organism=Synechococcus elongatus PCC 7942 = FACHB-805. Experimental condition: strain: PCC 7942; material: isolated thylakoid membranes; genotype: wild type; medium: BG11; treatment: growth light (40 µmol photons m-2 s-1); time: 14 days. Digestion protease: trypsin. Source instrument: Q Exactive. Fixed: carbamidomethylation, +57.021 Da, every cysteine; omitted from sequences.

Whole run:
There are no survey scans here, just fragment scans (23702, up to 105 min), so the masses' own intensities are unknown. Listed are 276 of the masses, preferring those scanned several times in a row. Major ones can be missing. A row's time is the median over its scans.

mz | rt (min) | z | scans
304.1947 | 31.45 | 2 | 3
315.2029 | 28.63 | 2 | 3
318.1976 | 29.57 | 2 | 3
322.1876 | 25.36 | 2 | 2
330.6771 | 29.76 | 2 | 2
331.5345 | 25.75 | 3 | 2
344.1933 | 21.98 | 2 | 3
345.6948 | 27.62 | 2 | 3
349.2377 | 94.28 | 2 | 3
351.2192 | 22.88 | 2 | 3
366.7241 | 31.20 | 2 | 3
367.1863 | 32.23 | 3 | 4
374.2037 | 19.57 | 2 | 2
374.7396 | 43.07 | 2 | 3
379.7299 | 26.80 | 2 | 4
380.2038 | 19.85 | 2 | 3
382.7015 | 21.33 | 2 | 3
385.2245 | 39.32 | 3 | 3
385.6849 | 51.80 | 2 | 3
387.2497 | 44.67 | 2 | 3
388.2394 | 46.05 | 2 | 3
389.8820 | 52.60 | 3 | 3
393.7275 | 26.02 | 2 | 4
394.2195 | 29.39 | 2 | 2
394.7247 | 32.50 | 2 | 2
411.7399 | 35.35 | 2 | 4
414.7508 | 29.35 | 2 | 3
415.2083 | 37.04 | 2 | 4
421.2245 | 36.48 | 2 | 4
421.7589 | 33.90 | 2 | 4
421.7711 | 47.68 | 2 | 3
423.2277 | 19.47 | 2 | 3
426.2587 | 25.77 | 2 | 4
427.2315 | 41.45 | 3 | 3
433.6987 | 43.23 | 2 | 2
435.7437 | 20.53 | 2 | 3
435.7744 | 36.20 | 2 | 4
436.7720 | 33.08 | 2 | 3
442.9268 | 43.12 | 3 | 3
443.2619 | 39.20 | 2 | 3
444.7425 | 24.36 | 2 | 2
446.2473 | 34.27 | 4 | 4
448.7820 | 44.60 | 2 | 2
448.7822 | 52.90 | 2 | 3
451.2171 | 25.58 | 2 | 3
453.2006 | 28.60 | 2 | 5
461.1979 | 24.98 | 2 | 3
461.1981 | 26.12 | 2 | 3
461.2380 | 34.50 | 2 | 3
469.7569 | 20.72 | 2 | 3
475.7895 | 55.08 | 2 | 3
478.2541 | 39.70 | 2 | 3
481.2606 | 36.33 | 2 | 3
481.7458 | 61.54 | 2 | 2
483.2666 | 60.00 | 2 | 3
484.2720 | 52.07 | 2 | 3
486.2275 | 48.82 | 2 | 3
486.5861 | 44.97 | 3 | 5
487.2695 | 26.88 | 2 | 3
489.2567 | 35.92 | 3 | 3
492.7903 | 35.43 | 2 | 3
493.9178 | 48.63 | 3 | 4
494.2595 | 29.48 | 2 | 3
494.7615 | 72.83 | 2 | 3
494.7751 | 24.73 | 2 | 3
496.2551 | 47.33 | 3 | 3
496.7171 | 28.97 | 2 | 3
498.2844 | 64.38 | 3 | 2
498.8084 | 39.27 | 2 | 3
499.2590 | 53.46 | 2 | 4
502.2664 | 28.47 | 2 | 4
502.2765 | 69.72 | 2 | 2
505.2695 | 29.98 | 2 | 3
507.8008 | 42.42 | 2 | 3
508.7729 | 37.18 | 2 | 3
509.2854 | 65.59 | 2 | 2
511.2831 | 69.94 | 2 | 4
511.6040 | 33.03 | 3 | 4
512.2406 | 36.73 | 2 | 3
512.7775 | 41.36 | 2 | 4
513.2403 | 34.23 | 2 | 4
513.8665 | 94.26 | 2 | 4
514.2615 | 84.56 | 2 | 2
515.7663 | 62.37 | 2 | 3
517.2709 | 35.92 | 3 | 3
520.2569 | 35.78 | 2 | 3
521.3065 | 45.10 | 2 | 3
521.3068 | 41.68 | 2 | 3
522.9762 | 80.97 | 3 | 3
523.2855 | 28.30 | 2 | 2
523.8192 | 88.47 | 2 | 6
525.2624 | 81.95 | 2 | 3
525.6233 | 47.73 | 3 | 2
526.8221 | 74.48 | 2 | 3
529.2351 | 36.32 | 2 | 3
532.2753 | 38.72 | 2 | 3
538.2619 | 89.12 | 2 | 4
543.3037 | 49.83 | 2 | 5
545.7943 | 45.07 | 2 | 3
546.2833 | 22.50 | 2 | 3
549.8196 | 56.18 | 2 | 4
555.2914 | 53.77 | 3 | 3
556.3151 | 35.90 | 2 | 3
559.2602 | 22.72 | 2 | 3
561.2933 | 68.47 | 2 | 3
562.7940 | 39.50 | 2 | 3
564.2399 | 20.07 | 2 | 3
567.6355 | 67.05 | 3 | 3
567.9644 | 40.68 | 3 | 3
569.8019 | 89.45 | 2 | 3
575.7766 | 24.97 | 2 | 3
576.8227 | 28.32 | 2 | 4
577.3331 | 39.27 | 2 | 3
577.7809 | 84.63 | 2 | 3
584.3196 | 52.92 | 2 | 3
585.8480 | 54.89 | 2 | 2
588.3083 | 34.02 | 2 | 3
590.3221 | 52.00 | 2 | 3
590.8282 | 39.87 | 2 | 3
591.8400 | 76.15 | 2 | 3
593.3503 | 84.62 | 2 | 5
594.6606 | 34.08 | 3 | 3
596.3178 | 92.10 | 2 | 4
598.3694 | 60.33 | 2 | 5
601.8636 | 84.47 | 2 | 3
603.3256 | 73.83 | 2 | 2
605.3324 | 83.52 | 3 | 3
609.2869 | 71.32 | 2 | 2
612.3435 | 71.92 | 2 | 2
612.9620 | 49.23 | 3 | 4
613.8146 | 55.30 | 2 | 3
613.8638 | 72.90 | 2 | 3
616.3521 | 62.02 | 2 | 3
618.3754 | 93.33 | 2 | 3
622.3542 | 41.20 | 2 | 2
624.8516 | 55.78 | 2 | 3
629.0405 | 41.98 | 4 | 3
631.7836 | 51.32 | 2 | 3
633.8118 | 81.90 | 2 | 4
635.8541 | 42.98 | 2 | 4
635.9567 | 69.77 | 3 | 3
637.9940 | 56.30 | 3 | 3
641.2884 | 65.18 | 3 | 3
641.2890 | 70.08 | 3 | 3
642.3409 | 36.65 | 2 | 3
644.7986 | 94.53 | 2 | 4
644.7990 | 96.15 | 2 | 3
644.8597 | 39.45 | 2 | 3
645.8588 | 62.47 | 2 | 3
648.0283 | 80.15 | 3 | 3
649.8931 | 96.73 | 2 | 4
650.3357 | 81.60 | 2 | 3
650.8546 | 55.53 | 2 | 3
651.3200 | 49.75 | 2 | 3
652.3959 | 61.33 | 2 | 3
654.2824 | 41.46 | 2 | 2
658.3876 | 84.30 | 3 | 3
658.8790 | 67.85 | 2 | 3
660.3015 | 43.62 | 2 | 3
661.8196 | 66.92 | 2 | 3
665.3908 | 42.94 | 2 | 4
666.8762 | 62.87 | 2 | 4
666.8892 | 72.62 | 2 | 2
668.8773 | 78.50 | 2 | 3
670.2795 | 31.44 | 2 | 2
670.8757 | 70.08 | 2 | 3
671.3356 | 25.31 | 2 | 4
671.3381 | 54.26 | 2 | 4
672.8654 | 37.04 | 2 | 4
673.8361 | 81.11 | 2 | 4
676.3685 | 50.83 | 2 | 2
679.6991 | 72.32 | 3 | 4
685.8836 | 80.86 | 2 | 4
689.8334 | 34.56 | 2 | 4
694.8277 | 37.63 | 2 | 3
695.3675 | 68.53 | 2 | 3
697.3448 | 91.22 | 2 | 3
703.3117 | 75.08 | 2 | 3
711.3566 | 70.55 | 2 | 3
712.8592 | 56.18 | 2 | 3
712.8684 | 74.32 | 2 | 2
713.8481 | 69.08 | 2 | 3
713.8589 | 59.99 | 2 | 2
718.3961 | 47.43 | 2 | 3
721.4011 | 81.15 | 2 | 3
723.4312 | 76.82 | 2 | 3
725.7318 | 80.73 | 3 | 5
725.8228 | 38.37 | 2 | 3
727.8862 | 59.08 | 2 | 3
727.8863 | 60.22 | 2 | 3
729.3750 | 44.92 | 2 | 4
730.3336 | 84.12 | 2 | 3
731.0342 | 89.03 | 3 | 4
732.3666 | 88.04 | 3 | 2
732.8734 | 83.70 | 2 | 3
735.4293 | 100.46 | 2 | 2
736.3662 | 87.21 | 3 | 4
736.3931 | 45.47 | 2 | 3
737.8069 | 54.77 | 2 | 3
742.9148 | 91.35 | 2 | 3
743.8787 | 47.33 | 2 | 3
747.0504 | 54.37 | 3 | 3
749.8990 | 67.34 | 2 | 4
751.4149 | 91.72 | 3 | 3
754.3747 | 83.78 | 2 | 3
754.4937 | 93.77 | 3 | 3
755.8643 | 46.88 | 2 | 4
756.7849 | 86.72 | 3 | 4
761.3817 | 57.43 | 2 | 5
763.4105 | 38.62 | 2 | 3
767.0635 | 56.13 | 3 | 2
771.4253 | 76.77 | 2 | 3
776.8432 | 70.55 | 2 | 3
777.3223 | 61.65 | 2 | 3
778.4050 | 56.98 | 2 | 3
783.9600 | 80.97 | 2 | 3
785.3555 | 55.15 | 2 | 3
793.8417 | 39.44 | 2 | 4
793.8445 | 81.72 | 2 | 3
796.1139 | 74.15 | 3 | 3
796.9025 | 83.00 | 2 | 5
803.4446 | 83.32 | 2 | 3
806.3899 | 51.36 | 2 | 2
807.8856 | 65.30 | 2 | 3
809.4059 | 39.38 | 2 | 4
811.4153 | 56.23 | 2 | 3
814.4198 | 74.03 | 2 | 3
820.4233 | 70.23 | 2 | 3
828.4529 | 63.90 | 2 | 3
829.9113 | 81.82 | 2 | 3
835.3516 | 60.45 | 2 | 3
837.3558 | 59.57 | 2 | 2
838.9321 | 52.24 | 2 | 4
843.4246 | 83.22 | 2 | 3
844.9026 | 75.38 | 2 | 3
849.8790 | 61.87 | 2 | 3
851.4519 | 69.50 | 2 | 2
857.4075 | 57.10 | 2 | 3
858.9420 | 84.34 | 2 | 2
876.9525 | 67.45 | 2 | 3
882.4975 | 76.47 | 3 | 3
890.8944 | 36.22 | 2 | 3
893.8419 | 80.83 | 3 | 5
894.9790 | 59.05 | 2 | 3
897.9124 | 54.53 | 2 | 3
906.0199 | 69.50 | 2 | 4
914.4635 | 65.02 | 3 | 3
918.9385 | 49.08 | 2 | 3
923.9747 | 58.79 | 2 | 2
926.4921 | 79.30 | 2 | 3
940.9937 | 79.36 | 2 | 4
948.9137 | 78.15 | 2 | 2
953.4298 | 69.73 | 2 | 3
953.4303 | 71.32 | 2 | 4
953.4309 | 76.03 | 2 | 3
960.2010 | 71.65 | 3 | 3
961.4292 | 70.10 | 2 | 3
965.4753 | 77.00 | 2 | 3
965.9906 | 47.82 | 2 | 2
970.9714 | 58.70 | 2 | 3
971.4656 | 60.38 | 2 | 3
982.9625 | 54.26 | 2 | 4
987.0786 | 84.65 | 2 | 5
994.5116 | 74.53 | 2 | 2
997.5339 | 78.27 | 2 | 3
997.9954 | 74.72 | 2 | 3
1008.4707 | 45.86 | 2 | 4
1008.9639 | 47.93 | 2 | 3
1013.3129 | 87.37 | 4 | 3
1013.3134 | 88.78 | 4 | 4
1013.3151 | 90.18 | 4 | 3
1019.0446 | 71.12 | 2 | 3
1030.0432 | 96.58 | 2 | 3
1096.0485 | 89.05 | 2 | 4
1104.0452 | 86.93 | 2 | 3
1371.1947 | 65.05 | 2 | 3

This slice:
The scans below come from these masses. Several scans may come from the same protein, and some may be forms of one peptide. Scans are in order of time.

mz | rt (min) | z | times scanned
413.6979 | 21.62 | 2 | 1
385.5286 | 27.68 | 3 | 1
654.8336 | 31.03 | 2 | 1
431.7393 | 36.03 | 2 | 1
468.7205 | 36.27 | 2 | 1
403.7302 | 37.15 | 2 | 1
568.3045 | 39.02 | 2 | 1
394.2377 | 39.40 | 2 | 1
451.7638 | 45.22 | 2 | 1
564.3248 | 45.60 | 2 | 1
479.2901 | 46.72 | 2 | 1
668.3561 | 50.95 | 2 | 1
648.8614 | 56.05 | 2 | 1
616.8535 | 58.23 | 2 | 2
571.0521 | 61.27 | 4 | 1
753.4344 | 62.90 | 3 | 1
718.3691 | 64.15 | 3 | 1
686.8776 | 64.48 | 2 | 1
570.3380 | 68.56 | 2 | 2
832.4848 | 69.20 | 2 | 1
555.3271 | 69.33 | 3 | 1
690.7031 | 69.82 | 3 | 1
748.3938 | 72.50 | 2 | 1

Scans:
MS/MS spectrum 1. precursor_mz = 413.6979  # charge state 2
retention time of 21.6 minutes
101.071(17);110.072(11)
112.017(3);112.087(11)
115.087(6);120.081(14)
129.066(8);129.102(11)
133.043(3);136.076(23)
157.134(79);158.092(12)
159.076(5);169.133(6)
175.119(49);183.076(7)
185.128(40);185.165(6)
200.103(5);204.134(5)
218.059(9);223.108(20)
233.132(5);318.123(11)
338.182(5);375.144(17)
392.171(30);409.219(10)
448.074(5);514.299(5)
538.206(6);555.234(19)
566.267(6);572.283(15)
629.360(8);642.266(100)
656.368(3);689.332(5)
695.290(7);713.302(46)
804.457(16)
Matched peaks: immonium R-NH3 at 112.087; immonium C(cam) at 133.043; immonium Y at 136.076; a2 at 157.134; y1-NH3 at 158.092; int(AS) at 159.076; y1 at 175.119; b2 at 185.128; int(GC) at 218.059; y2-NH3 at 318.123; y3-NH3 at 375.144; y3 at 392.171; y4-NH3 at 538.206; y4 at 555.234; y5 at 642.266; y6-H2O at 695.290; y6 at 713.302
Proposed peptide: LASYGCR
Estimated probability: 99%
Next best: none
Protein: Carbamoyl phosphate synthase small chain (carA, Q31LB7)

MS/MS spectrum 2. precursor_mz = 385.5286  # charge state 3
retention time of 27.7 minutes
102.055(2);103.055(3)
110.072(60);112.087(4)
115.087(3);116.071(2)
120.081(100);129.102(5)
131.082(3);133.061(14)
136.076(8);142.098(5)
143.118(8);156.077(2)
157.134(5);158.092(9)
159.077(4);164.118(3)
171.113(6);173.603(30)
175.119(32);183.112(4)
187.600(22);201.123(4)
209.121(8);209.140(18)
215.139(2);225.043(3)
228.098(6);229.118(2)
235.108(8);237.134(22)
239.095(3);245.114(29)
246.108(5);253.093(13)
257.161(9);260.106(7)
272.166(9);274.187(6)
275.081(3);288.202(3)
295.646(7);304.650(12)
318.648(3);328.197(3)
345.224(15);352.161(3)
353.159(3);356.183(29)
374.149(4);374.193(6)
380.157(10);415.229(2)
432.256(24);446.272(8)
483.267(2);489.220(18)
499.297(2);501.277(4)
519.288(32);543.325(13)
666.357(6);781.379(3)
Matched peaks: immonium H at 110.072; immonium R-NH3 at 112.087; immonium F at 120.081; int(SA-CO) at 131.082; int(AV-CO) at 143.118; y1-NH3 at 158.092; int(SA) at 159.077; int(AV) at 171.113; y1 at 175.119; b3++ at 187.600; a2 at 209.140; int(SSA-H2O) at 228.098; int(FS) at 235.108; b2 at 237.134; b4++ at 245.114; int(SSA) at 246.108; int(HD) at 253.093; y2-NH3 at 257.161; y2 at 274.187; b5++ at 318.648; y3-NH3 at 328.197; y3 at 345.224; int(VHD) at 352.161; b6-H2O++ at 353.159; b3-H2O at 356.183; b3 at 374.193; y4-NH3 at 415.229; y4 at 432.256; b4 at 489.220; y5-H2O at 501.277; y5 at 519.288; y6 at 666.357; y7 at 781.379
Proposed peptide: HVHDFSSAVR
Estimated probability: 99%
Next best: none
Protein: Twitching motility protein (Synpcc7942_0847, Q31PZ1)

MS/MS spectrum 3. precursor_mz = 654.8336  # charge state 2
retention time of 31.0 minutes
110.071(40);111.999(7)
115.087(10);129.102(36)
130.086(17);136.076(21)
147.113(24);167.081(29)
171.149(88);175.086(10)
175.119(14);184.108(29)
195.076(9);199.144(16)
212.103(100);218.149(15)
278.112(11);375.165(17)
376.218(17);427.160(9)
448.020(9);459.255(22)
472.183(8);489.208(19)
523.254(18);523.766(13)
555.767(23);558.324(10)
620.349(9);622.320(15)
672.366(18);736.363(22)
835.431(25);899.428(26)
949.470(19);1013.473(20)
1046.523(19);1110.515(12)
Matched peaks: y1-H2O at 129.102; y1-NH3 at 130.086; immonium Y at 136.076; y1 at 147.113; a2 at 171.149; int(PN-CO) at 184.108; b2 at 199.144; int(PN) at 212.103; y2 at 218.149; int(NY) at 278.112; int(PNY) at 375.165; y4 at 376.218; y5-CH4SO at 459.255; int(PNYN) at 489.208; y5 at 523.254; y10-CH4SO++ at 523.766; y10++ at 555.767; y6-CH4SO at 558.324; y6 at 622.320; y7-CH4SO at 672.366; y7 at 736.363; y8-CH4SO at 835.431; y8 at 899.428; y9-CH4SO at 949.470; y9 at 1013.473; y10-CH4SO at 1046.523; y10 at 1110.515
Proposed peptide: VVPNYNVM(ox)GTAK
Estimated probability: 99%
Next best: none
Protein: Enoyl-[acyl-carrier-protein] reductase [NADH] (Synpcc7942_0126, Q31S11)

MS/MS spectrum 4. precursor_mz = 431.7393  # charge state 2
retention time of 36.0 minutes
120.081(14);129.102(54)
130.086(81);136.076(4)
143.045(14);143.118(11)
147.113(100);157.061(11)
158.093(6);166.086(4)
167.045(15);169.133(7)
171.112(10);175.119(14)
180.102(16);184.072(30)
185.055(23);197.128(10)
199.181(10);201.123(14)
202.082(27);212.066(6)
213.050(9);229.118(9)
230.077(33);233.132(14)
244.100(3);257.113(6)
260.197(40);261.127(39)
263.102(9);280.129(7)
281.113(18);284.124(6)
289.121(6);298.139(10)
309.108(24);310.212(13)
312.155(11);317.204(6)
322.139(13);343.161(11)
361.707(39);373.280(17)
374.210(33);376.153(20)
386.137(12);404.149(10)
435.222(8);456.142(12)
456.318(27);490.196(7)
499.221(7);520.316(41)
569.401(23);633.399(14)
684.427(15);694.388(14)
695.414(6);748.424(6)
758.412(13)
Matched peaks: nothing assigned
Proposed peptide: no confident match

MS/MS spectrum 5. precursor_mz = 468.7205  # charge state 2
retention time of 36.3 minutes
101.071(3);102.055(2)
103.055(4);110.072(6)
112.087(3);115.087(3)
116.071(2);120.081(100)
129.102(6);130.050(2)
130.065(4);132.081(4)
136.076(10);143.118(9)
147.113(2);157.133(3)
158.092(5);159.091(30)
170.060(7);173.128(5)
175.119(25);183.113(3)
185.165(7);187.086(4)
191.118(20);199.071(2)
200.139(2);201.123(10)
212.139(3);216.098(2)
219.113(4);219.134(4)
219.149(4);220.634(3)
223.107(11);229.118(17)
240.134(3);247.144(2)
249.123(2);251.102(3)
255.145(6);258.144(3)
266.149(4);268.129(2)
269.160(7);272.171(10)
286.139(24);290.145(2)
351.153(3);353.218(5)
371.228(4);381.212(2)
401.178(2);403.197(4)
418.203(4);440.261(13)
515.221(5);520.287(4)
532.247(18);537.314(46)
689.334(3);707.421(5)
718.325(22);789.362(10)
Matched peaks: immonium Q at 101.071; immonium R-NH3 at 112.087; immonium F at 120.081; y1-NH3 at 158.092; immonium W at 159.091; y1 at 175.119; a2 at 191.118; b2 at 219.113; y2 at 290.145; y5-NH3++ at 351.153; y3-NH3 at 401.178; y3 at 418.203; y4-NH3 at 515.221; y4 at 532.247; y5 at 718.325; y6 at 789.362
Proposed peptide: FAWNQDR
Estimated probability: 99%
Next best: none
Protein: Uncharacterized protein (Synpcc7942_1078, Q31PB1)
Probably mixed in: LDGIPPAPR, 2+, precursor 468.27. Ions: b2 at 229.118; y2 at 272.171; b3 at 286.139; y4 at 440.261; y5 at 537.314; y7 at 707.421

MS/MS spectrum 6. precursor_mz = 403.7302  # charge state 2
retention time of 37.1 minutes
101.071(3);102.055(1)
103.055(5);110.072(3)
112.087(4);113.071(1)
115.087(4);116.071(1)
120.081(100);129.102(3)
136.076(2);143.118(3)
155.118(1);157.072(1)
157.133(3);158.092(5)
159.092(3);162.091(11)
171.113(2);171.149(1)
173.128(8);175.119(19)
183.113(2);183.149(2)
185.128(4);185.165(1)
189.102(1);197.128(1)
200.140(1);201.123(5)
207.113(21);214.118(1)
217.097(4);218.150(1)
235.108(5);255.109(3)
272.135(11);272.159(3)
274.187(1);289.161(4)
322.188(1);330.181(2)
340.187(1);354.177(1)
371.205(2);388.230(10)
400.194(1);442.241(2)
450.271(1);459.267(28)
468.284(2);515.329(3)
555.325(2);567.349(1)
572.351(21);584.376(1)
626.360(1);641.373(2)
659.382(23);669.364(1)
Matched peaks: immonium R-NH3 at 112.087; immonium F at 120.081; int(AV-CO) at 143.118; int(LA-CO) at 157.133; y1-NH3 at 158.092; int(AV) at 171.113; int(SL-CO) at 173.128; y1 at 175.119; int(SL-H2O) at 183.113; int(LA) at 185.128; int(SL) at 201.123; a2 at 207.113; int(VN) at 214.118; b2-H2O at 217.097; b2 at 235.108; y2-NH3 at 272.135; int(SLA) at 272.159; y2 at 289.161; b3-H2O at 330.181; y3-NH3 at 371.205; y3 at 388.230; y4-NH3 at 442.241; y4 at 459.267; y5-NH3 at 555.325; y5 at 572.351; y6-H2O at 641.373; y6 at 659.382
Proposed peptide: FSLAVNR
Estimated probability: 99%
Next best: none
Protein: Single-stranded DNA-binding protein (Synpcc7942_0301, Q31RI6)

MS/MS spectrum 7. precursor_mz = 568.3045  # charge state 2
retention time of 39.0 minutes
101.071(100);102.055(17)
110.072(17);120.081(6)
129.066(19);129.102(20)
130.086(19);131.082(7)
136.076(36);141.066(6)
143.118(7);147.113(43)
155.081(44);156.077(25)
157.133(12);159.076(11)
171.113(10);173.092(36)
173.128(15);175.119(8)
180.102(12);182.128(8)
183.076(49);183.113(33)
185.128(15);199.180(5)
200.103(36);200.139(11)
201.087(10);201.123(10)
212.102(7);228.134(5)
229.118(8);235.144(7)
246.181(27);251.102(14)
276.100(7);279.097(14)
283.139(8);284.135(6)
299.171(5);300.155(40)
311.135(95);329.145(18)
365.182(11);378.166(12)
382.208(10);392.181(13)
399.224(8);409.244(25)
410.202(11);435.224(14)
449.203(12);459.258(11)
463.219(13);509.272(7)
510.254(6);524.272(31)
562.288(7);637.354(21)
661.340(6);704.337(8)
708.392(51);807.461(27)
Matched peaks: immonium Q at 101.071; a1 at 102.055; y1-H2O at 129.102; y1-NH3 at 130.086; immonium Y at 136.076; int(VA-CO) at 143.118; y1 at 147.113; int(AI-CO) at 157.133; int(VA) at 171.113; a2 at 173.092; b2-H2O at 183.076; int(AI) at 185.128; int(AQ) at 200.103; int(QV-CO) at 200.139; b2 at 201.087; int(ID-CO) at 201.123; int(QV) at 228.134; int(ID) at 229.118; y2 at 246.181; int(DY-CO) at 251.102; int(DY) at 279.097; int(AQV) at 299.171; int(AID) at 300.155; b3-H2O at 311.135; b3 at 329.145; int(DYV) at 378.166; int(IDY) at 392.181; int(VAID) at 399.224; y3 at 409.244; b4-H2O at 410.202; y8-H2O++ at 459.258; int(AIDY) at 463.219; y4 at 524.272; y5 at 637.354; y6 at 708.392; y7 at 807.461
Proposed peptide: EAQVAIDYVK
Estimated probability: 99%
Next best: none
Protein: Single-stranded DNA-binding protein (Synpcc7942_0301, Q31RI6)

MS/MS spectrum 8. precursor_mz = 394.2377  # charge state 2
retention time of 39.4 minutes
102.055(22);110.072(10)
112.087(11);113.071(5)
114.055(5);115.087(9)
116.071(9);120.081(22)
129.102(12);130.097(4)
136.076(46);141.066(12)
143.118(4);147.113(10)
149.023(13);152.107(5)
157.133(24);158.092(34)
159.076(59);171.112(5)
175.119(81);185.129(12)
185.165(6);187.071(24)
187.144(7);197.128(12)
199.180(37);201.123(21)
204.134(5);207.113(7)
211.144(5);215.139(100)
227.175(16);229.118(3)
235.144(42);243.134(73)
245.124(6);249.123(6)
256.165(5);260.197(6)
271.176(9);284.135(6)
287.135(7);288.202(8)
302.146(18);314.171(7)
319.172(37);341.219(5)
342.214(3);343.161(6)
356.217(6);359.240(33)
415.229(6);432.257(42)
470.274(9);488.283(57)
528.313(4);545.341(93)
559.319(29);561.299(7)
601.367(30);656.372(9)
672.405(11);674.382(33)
Matched peaks: immonium E at 102.055; immonium R-NH3 at 112.087; int(LG-CO) at 143.118; y1-NH3 at 158.092; int(LG) at 171.112; y1 at 175.119; int(LL-CO) at 199.180; a2 at 215.139; int(LL) at 227.175; b2 at 243.134; y2-NH3 at 245.124; y3-NH3 at 302.146; y3 at 319.172; b3 at 356.217; y4-NH3 at 415.229; y4 at 432.257; y5-NH3 at 528.313; y5 at 545.341; y6-H2O at 656.372; y6 at 674.382
Proposed peptide: LELLGSR
Estimated probability: 98%
Next best: none
Protein: Single-stranded DNA-binding protein (Synpcc7942_0301, Q31RI6)

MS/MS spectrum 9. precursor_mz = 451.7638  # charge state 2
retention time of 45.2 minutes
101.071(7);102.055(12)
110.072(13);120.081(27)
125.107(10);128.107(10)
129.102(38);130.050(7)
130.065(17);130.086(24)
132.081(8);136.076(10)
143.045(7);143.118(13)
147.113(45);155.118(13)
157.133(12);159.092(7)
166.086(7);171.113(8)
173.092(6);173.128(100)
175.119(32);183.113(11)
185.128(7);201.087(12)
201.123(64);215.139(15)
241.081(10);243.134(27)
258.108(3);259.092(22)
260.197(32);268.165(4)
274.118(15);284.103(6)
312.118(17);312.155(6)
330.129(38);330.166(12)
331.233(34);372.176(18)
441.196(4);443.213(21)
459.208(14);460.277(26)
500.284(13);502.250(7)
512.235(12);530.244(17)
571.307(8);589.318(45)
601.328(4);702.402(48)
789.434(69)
Matched peaks: immonium E at 102.055; y1-H2O at 129.102; y1-NH3 at 130.086; y1 at 147.113; int(AL-CO) at 157.133; int(EA-CO) at 173.092; a2 at 173.128; b2-H2O at 183.113; int(AL) at 185.128; int(EA) at 201.087; b2 at 201.123; int(IE-CO) at 215.139; int(EE-H2O) at 241.081; int(IE) at 243.134; int(EE) at 259.092; y2 at 260.197; int(EEA-H2O) at 312.118; int(SIE-H2O) at 312.155; int(EEA) at 330.129; int(SIE) at 330.166; y3 at 331.233; int(IEE) at 372.176; int(IEEA) at 443.213; int(SIEE) at 459.208; y4 at 460.277; y5-H2O at 571.307; y5 at 589.318; y6 at 702.402; y7 at 789.434
Proposed peptide: LSIEEALK
Estimated probability: 99%
Next best: none
Protein: Twitching motility protein (Synpcc7942_0847, Q31PZ1)

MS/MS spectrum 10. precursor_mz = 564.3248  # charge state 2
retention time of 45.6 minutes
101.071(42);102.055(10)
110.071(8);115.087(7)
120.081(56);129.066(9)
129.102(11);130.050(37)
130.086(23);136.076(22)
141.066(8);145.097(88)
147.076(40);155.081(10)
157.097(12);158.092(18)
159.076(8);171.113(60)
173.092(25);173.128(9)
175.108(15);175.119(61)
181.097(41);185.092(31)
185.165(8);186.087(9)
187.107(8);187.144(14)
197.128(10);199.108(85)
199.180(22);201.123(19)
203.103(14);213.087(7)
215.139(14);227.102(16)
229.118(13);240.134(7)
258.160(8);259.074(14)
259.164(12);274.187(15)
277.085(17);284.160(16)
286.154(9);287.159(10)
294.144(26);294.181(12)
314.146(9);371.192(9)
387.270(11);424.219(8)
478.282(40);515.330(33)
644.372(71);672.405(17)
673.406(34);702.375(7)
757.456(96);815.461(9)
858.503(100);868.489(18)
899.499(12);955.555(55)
Matched peaks: immonium Q at 101.071; immonium E at 102.055; a2 at 145.097; b2-H2O at 155.081; y1-NH3 at 158.092; int(PT-CO) at 171.113; b2 at 173.092; y1 at 175.119; int(PT-H2O) at 181.097; int(TI-CO) at 187.144; int(TI-H2O) at 197.128; int(PT) at 199.108; int(TI) at 215.139; y2 at 274.187; b4 at 371.192; y3 at 387.270; y8++ at 478.282; y4 at 515.330; y5 at 644.372; y6 at 757.456; y7 at 858.503; y8 at 955.555
Proposed peptide: TAPTIEQLVR
Estimated probability: 99%
Next best: none
Protein: Twitching motility protein (Synpcc7942_0847, Q31PZ1)

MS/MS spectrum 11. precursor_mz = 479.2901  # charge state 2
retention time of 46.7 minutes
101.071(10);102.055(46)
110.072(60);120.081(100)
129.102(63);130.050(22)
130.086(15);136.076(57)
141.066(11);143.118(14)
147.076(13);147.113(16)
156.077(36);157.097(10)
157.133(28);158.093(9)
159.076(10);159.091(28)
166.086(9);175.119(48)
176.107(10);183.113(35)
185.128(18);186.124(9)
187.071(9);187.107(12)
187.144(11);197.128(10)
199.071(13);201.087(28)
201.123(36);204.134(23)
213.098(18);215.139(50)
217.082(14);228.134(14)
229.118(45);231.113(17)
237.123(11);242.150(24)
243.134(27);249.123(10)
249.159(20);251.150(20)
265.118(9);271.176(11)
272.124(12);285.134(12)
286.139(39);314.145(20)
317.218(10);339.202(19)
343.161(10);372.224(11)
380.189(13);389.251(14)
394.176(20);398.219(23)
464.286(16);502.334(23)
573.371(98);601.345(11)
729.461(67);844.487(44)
Matched peaks: y1-NH3 at 158.093; y1 at 175.119; a2 at 201.123; int(GVA) at 228.134; b2 at 229.118; y2-NH3 at 271.176; int(DGV) at 272.124; b3 at 286.139; int(DGVA) at 343.161; y3-NH3 at 372.224; y3 at 389.251; y4 at 502.334; y5 at 573.371; y7 at 729.461; y8 at 844.487
Proposed peptide: LDGVAITLR
Estimated probability: 99%
Next best: none
Protein: Twitching motility protein (Synpcc7942_0847, Q31PZ1)

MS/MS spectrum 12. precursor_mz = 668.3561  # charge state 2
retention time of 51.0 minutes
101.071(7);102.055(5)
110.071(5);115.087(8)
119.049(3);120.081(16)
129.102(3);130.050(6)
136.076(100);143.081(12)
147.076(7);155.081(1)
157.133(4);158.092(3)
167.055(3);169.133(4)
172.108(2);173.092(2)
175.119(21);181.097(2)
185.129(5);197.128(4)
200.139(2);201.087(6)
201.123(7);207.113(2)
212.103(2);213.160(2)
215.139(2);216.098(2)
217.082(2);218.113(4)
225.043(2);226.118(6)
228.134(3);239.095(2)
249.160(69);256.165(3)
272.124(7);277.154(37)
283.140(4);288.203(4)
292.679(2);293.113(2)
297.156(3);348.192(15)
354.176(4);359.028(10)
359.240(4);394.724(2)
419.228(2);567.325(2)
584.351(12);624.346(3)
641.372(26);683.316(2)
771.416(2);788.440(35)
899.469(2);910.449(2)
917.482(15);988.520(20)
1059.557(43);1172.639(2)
Matched peaks: immonium Q at 101.071; immonium E at 102.055; int(AA-CO) at 115.087; immonium F at 120.081; immonium Y at 136.076; int(AA) at 143.081; int(GP) at 155.081; int(LA-CO) at 157.133; y1-NH3 at 158.092; int(AE-CO) at 173.092; y1 at 175.119; int(LA) at 185.129; int(AE) at 201.087; int(PQ) at 226.118; a2 at 249.160; int(LAA) at 256.165; int(AAE) at 272.124; b2 at 277.154; int(GPQ) at 283.140; y2 at 288.203; int(PQA) at 297.156; b3 at 348.192; int(GPQA) at 354.176; y3 at 359.240; y7++ at 394.724; b4 at 419.228; y5-NH3 at 567.325; y5 at 584.351; y6-NH3 at 624.346; y6 at 641.372; y7-NH3 at 771.416; y7 at 788.440; y8-H2O at 899.469; y8 at 917.482; y9 at 988.520; y10 at 1059.557; y11 at 1172.639
Proposed peptide: YLAAEFGPQAIR
Estimated probability: 99%
Next best: none
Protein: Enoyl-[acyl-carrier-protein] reductase [NADH] (Synpcc7942_0126, Q31S11)

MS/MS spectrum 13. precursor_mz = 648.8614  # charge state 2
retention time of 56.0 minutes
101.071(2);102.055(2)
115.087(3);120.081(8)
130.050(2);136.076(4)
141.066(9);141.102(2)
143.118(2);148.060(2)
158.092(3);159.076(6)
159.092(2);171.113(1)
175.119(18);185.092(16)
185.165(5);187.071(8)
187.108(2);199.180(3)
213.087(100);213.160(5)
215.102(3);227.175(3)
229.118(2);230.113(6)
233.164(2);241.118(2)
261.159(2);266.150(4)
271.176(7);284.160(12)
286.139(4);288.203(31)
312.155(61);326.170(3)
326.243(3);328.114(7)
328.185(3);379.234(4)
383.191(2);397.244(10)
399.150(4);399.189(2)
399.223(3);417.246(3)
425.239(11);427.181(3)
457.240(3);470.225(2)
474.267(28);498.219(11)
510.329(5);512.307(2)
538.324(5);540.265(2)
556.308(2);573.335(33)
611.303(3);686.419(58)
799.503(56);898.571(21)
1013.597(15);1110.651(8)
Matched peaks: immonium E at 102.055; y1-NH3 at 158.092; a2 at 159.076; y1 at 175.119; int(DP-CO) at 185.092; int(VI-CO) at 185.165; b2 at 187.071; int(DV-CO) at 187.108; int(IL-CO) at 199.180; int(DP) at 213.087; int(VI) at 213.160; int(DV) at 215.102; int(IL) at 227.175; y2-NH3 at 271.176; int(VGE) at 286.139; y2 at 288.203; int(PDV) at 312.155; int(VIL) at 326.243; int(DPD) at 328.114; int(DVI) at 328.185; b4 at 399.150; int(LVGE) at 399.223; y3 at 417.246; int(PDVI) at 425.239; int(DPDV) at 427.181; y4-NH3 at 457.240; a5 at 470.225; y4 at 474.267; b5 at 498.219; int(PDVIL) at 538.324; y5-NH3 at 556.308; y5 at 573.335; b6 at 611.303; y6 at 686.419; y7 at 799.503; y8 at 898.571; y9 at 1013.597; y10 at 1110.651
Proposed peptide: ADPDVILVGEIR
Estimated probability: 99%
Next best: none
Protein: Twitching motility protein (Synpcc7942_0847, Q31PZ1)

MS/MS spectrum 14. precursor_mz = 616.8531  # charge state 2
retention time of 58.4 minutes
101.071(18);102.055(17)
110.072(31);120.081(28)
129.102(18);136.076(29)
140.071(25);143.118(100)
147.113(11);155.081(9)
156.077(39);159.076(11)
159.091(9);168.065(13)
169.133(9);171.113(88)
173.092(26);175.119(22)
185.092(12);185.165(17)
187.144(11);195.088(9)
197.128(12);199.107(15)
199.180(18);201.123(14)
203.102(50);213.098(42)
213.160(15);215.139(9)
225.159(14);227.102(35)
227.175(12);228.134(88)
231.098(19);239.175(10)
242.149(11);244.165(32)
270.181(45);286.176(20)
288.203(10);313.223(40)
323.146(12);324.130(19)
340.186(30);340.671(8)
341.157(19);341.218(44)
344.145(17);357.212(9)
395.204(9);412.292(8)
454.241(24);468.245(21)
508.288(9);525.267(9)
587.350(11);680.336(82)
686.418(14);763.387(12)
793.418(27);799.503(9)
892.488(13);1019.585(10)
Matched peaks: nothing assigned
Proposed peptide: none found

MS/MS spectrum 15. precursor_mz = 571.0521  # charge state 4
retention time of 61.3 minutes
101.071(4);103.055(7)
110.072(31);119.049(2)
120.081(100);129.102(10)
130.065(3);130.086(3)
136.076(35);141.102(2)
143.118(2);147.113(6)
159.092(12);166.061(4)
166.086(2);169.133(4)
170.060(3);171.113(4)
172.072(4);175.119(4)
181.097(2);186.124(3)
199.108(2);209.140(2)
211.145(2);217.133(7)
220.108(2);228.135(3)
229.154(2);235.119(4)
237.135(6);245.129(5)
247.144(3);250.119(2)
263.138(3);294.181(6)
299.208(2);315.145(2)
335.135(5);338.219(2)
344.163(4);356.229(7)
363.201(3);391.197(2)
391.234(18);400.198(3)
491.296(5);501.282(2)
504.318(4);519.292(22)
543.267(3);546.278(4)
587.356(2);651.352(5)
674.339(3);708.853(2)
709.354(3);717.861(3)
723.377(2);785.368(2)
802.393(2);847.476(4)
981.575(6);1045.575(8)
Matched peaks: immonium H at 110.072; immonium F at 120.081; y1-H2O at 129.102; y1-NH3 at 130.086; immonium Y at 136.076; b3-H2O++ at 141.102; int(GL-CO) at 143.118; y1 at 147.113; int(GL) at 171.113; int(GN) at 172.072; int(PT-H2O) at 181.097; b2 at 186.124; int(PT) at 199.108; int(VH-CO) at 209.140; int(LP) at 211.145; int(PF-CO) at 217.133; int(GLG) at 228.135; int(HP) at 235.119; int(VH) at 237.135; int(PF) at 245.129; int(YV) at 263.138; y2 at 294.181; b3 at 299.208; int(GNY) at 335.135; b4-H2O at 338.219; int(PVM(ox)) at 344.163; b4 at 356.229; int(GLGY) at 391.197; y3 at 391.234; int(YVH) at 400.198; a5 at 491.296; b5-H2O at 501.282; y4 at 504.318; b5 at 519.292; y5-CH4SO at 587.356; y5 at 651.352; b13-H2O++ at 708.853; b13-NH3++ at 709.354; b13++ at 717.861; b7 at 723.377; y7 at 847.476; y9-CH4SO at 981.575; y9 at 1045.575
Proposed peptide: KGLGYFGNYVHPTPVM(ox)LPFK
Estimated probability: 99%
Next best: none
Protein: ATP synthase subunit a (atpB, Q31RF6)

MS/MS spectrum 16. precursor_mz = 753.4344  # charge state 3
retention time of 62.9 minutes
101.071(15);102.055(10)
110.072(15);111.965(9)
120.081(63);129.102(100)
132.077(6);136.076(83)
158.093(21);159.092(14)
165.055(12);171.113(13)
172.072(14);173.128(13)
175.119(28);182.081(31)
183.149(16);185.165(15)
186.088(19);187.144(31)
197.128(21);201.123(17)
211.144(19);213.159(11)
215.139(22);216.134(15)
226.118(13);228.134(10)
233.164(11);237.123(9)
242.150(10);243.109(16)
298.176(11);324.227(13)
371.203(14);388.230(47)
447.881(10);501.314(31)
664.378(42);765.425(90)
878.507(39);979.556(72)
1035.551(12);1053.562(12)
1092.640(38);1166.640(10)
Matched peaks: immonium Q at 101.071; immonium Y at 136.076; y1-NH3 at 158.093; int(LG) at 171.113; int(SI-CO) at 173.128; y1 at 175.119; int(PL-CO) at 183.149; int(QG) at 186.088; int(LT-CO) at 187.144; int(LT-H2O) at 197.128; int(SI) at 201.123; int(PL) at 211.144; int(LT) at 215.139; int(SK) at 216.134; int(LN) at 228.134; int(NQ) at 243.109; int(PLL) at 324.227; y4-NH3 at 371.203; y4 at 388.230; y5 at 501.314; y6 at 664.378; y7 at 765.425; y8 at 878.507; y9 at 979.556; b11-H2O at 1035.551; b11 at 1053.562; y10 at 1092.640
Proposed peptide: ASKPLLNQGGSILTLTYLGGVR
Estimated probability: 90%
Next best: none
Protein: Enoyl-[acyl-carrier-protein] reductase [NADH] (Synpcc7942_0126, Q31S11)

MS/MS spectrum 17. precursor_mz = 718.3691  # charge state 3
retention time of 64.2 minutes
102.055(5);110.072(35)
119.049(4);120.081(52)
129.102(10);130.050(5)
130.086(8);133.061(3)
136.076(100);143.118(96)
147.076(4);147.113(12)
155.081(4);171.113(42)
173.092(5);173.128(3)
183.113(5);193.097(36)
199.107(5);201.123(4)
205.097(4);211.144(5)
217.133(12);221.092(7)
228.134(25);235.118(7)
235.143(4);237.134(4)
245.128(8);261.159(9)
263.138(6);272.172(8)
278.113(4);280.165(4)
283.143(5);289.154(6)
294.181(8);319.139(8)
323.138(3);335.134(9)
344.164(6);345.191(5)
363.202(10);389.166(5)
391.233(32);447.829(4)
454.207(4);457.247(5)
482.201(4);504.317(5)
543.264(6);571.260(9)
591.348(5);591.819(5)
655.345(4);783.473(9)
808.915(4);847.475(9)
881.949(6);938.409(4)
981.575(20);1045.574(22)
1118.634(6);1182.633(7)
Relative to scan 15, the neutral mass is about 128.09 Da lighter. Recurring here: that scan's y1, y2, y3, y4, y7 and y9. Shifted by that mass: that scan's b3 to 171.113 (b2 here), b4 to 228.134 (b3 here).
Matched peaks: immonium H at 110.072; immonium F at 120.081; y1-H2O at 129.102; y1-NH3 at 130.086; immonium Y at 136.076; a2 at 143.118; y1 at 147.113; b2 at 171.113; int(GY-CO) at 193.097; int(PT) at 199.107; int(FG) at 205.097; int(LP) at 211.144; int(PF-CO) at 217.133; int(GY) at 221.092; b3 at 228.134; int(HP) at 235.118; int(YV-CO) at 235.143; int(VH) at 237.134; int(PF) at 245.128; int(YV) at 263.138; int(NY) at 278.113; y2 at 294.181; int(FGN) at 319.139; int(GNY) at 335.134; int(PVM(ox)) at 344.164; y3 at 391.233; int(PVM(ox)L) at 457.247; int(YFGN) at 482.201; y4 at 504.317; y10++ at 591.819; int(PTPVM(ox)L) at 655.345; y7-CH4SO at 783.473; y7 at 847.475; y9-CH4SO at 981.575; y9 at 1045.574; y10-CH4SO at 1118.634; y10 at 1182.633
Proposed peptide: GLGYFGNYVHPTPVM(ox)LPFK
Estimated probability: 99%
Next best: none
Protein: ATP synthase subunit a (atpB, Q31RF6)

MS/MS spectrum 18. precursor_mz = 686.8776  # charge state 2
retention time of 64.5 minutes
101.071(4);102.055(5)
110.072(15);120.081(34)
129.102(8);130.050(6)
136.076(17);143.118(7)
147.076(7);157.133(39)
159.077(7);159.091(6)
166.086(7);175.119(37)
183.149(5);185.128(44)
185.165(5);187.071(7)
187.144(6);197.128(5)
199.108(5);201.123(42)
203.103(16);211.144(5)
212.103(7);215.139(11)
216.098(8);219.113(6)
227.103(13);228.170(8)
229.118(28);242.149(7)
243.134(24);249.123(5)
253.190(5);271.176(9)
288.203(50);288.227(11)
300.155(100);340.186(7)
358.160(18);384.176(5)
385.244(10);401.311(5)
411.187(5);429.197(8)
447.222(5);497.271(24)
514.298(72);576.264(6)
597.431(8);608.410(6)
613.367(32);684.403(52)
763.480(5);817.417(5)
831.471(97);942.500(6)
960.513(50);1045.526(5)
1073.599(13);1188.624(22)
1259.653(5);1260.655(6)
Matched peaks: immonium E at 102.055; immonium F at 120.081; a2 at 157.133; int(AD-CO) at 159.077; y1 at 175.119; b2 at 185.128; int(AD) at 187.071; int(VP) at 197.128; int(PE-CO) at 199.108; int(DL-CO) at 201.123; int(LE-CO) at 215.139; int(FA) at 219.113; int(PE) at 227.103; int(DL) at 229.118; int(LE) at 243.134; y2-NH3 at 271.176; y2 at 288.203; b3 at 300.155; int(PEL) at 340.186; int(DLE) at 358.160; int(ADLE) at 429.197; int(EFAV) at 447.222; y4-NH3 at 497.271; y4 at 514.298; y5 at 613.367; y6 at 684.403; y7 at 831.471; y8-H2O at 942.500; y8 at 960.513; y9 at 1073.599; y10 at 1188.624; y11 at 1259.653; y11 isotope at 1260.655
Proposed peptide: LADLEFAVPELR
Estimated probability: 99%
Next best: none
Protein: Uncharacterized protein (Synpcc7942_1078, Q31PB1)

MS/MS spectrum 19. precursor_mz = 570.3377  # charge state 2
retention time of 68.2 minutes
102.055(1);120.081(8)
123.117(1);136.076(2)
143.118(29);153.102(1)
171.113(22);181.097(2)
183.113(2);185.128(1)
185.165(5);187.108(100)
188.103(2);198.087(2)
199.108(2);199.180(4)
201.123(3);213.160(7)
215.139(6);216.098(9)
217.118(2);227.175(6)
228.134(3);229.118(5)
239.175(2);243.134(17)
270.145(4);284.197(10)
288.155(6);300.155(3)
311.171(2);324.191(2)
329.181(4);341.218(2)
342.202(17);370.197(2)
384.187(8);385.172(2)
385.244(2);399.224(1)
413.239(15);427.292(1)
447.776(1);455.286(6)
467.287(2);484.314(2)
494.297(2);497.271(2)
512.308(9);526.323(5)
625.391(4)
Matched peaks: immonium E at 102.055; a2 at 143.118; b2-H2O at 153.102; b2 at 171.113; int(TP-H2O) at 181.097; int(VL-CO) at 185.165; y2 at 187.108; int(NT-CO) at 188.103; int(NT-H2O) at 198.087; int(TP) at 199.108; int(LI-CO) at 199.180; int(EV-CO) at 201.123; int(VL) at 213.160; int(LE-CO) at 215.139; int(NT) at 216.098; int(LI) at 227.175; int(IN) at 228.134; int(EV) at 229.118; int(LE) at 243.134; y3-H2O at 270.145; b3 at 284.197; y3 at 288.155; int(INT-H2O) at 311.171; int(VLE-H2O) at 324.191; int(INT) at 329.181; int(LIN) at 341.218; int(VLE) at 342.202; y4-H2O at 384.187; y4-NH3 at 385.172; a4 at 385.244; b4 at 413.239; int(LEVL) at 455.286; a5 at 484.314; b5-H2O at 494.297; y5-H2O at 497.271; b5 at 512.308; b6 at 625.391
Proposed peptide: AVLEVLINTPA
Estimated probability: 99%
Next best: none
Protein: Twitching motility protein (Synpcc7942_0847, Q31PZ1)

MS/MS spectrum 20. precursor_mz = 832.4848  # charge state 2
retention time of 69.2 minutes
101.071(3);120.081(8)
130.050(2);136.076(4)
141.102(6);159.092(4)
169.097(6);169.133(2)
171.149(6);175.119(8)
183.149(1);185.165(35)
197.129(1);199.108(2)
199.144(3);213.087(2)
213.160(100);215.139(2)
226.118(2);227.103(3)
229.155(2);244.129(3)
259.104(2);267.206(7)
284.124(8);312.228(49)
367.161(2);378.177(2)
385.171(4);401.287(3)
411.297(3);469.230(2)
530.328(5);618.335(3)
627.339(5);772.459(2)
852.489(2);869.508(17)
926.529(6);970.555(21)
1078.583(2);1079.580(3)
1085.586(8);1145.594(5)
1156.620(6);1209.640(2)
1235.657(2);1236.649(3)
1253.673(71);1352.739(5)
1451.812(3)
Matched peaks: int(PA-CO) at 141.102; int(PA) at 169.097; int(VP-CO) at 169.133; int(VV-CO) at 171.149; y1 at 175.119; a2 at 185.165; int(VP) at 197.129; int(TP) at 199.108; int(VV) at 199.144; b2 at 213.160; int(PAD) at 284.124; b3 at 312.228; int(PADT) at 385.171; y3 at 401.287; b4 at 411.297; int(PIEE) at 469.230; y4 at 530.328; y11-H2O++ at 618.335; y11++ at 627.339; y6 at 772.459; y7-NH3 at 852.489; y7 at 869.508; y8 at 970.555; y9 at 1085.586; y10 at 1156.620; y11-H2O at 1235.657; y11-NH3 at 1236.649; y11 at 1253.673; y12 at 1352.739; y13 at 1451.812
Proposed peptide: VIVVPADTPIEEILR
Estimated probability: 99%
Next best: none
Protein: Carbamoyl phosphate synthase small chain (carA, Q31LB7)

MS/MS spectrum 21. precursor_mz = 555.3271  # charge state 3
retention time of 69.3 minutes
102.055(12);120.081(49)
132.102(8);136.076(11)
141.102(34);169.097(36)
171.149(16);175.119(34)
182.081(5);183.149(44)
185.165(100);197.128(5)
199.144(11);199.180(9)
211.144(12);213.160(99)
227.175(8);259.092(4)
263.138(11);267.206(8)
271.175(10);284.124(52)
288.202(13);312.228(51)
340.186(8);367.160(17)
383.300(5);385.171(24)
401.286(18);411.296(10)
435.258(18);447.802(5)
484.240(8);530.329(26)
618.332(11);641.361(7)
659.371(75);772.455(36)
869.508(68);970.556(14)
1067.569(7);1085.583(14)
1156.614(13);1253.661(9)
Same neutral mass as scan 20, at another charge and at about the same time. Shared peaks include that scan's y3, y4, y6, y7, y8, y9, y10 and y11.
Matched peaks: immonium E at 102.055; int(PA-CO) at 141.102; int(PA) at 169.097; int(VV-CO) at 171.149; y1 at 175.119; int(PI-CO) at 183.149; a2 at 185.165; int(VP) at 197.128; int(VV) at 199.144; int(IL-CO) at 199.180; int(PI) at 211.144; b2 at 213.160; int(IL) at 227.175; int(EE) at 259.092; y2-NH3 at 271.175; int(PAD) at 284.124; y2 at 288.202; b3 at 312.228; int(PIE) at 340.186; a4 at 383.300; int(PADT) at 385.171; y3 at 401.286; b4 at 411.296; y7++ at 435.258; y4 at 530.329; y11-H2O++ at 618.332; y5-H2O at 641.361; y5 at 659.371; y6 at 772.455; y7 at 869.508; y8 at 970.556; y9-H2O at 1067.569; y9 at 1085.583; y10 at 1156.614; y11 at 1253.661
Proposed peptide: VIVVPADTPIEEILR
Estimated probability: 99%
Next best: none
Protein: Carbamoyl phosphate synthase small chain (carA, Q31LB7)

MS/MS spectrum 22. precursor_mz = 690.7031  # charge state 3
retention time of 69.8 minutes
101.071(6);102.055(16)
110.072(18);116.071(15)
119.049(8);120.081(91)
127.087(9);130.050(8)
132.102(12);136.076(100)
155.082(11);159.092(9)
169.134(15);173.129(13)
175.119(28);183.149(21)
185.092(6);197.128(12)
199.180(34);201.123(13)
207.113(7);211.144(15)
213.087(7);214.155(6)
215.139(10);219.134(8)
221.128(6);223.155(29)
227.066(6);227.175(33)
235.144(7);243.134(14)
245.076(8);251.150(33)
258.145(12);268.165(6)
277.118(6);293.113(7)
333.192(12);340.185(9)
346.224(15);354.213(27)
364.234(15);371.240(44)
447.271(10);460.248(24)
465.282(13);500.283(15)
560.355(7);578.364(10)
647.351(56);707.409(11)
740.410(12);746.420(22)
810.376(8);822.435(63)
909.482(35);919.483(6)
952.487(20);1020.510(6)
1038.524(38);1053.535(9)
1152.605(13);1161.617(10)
Matched peaks: immonium E at 102.055; immonium H at 110.072; immonium F at 120.081; immonium Y at 136.076; int(PV-CO) at 169.134; y1 at 175.119; int(PI-CO) at 183.149; int(DP-CO) at 185.092; int(PV) at 197.128; int(II-CO) at 199.180; int(PI) at 211.144; int(DP) at 213.087; int(IT) at 215.139; a2 at 223.155; int(ED-H2O) at 227.066; int(II) at 227.175; int(IE) at 243.134; int(ED) at 245.076; b2 at 251.150; int(FE) at 277.118; int(EY) at 293.113; int(PIE) at 340.185; b3-H2O at 346.224; b3 at 364.234; y3 at 371.240; b4-H2O at 447.271; b8++ at 460.248; b4 at 465.282; y4 at 500.283; b5-H2O at 560.355; b5 at 578.364; y5 at 647.351; b6 at 707.409; y6 at 746.420; b7 at 822.435; y7 at 909.482; b8 at 919.483; y8-H2O at 1020.510; y8 at 1038.524; b10 at 1161.617
Proposed peptide: HIITIEDPIEYVFEPVR
Estimated probability: 99%
Next best: none
Protein: Twitching motility protein (Synpcc7942_0847, Q31PZ1)

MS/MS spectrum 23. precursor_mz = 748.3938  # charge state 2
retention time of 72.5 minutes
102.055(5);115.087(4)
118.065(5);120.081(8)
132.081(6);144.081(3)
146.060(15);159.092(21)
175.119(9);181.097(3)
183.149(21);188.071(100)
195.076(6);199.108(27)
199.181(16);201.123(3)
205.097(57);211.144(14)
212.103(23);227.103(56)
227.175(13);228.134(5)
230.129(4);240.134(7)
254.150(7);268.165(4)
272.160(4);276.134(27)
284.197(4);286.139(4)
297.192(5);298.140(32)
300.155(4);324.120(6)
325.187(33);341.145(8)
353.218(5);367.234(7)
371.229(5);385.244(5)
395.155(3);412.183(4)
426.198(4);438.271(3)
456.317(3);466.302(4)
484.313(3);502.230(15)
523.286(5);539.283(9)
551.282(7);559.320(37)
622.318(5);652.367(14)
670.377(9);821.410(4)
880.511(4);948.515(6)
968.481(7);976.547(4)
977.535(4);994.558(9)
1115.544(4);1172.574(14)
Matched peaks: nothing assigned
Proposed peptide: no peptide assigned

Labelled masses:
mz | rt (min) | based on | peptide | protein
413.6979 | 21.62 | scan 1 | LASYGCR | carA
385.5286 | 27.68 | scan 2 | HVHDFSSAVR | Twitching motility protein (Q31PZ1)
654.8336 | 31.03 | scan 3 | VVPNYNVM(ox)GTAK | Enoyl-[acyl-carrier-protein] reductase [NADH] (Q31S11)
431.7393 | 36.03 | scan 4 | not assigned | -
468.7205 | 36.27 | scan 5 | FAWNQDR | Uncharacterized protein (Q31PB1)
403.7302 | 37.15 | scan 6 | FSLAVNR | Single-stranded DNA-binding protein (Q31RI6)
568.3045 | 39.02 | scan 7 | EAQVAIDYVK | Single-stranded DNA-binding protein (Q31RI6)
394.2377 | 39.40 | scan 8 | LELLGSR | Single-stranded DNA-binding protein (Q31RI6)
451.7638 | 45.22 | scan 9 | LSIEEALK | Twitching motility protein (Q31PZ1)
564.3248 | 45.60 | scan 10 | TAPTIEQLVR | Twitching motility protein (Q31PZ1)
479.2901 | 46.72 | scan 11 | LDGVAITLR | Twitching motility protein (Q31PZ1)
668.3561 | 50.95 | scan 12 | YLAAEFGPQAIR | Enoyl-[acyl-carrier-protein] reductase [NADH] (Q31S11)
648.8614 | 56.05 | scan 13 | ADPDVILVGEIR | Twitching motility protein (Q31PZ1)
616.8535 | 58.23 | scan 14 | not assigned | -
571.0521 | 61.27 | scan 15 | KGLGYFGNYVHPTPVM(ox)LPFK | atpB
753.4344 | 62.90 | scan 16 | ASKPLLNQGGSILTLTYLGGVR | Enoyl-[acyl-carrier-protein] reductase [NADH] (Q31S11)
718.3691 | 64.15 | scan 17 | GLGYFGNYVHPTPVM(ox)LPFK | atpB
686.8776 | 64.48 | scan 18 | LADLEFAVPELR | Uncharacterized protein (Q31PB1)
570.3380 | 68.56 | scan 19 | AVLEVLINTPA | Twitching motility protein (Q31PZ1)
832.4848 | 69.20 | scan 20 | VIVVPADTPIEEILR | carA
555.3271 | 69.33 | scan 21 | VIVVPADTPIEEILR | carA
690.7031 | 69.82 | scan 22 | HIITIEDPIEYVFEPVR | Twitching motility protein (Q31PZ1)
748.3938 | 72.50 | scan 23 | not assigned | -

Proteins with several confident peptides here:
- Scans 1, 20 and 21: 2 peptides of Carbamoyl phosphate synthase small chain (carA, Q31LB7). These scans cover residues 219-240 of its 391 residues.
- Scans 2, 9, 10, 11, 13, 19 and 22: 7 peptides of Twitching motility protein (Synpcc7942_0847, Q31PZ1). These scans cover residues 2-11, 93-101, 158-174, 185-194, 199-210, 282-292 and 333-340 of its 370 residues.
- Scans 3, 12 and 16: 3 peptides of Enoyl-[acyl-carrier-protein] reductase [NADH] (Synpcc7942_0126, Q31S11). These scans cover residues 132-165 and 174-185 of its 258 residues.
- Scans 5 and 18: 2 peptides of Uncharacterized protein (Synpcc7942_1078, Q31PB1). These scans cover residues 247-258 and 296-302 of its 302 residues.
- Scans 6, 7 and 8: 3 peptides of Single-stranded DNA-binding protein (Synpcc7942_0301, Q31RI6). These scans cover residues 30-36, 54-63 and 97-103 of its 120 residues.
- Scans 15 and 17: 2 peptides of ATP synthase subunit a (atpB, Q31RF6). These scans cover residues 153-172 of its 249 residues.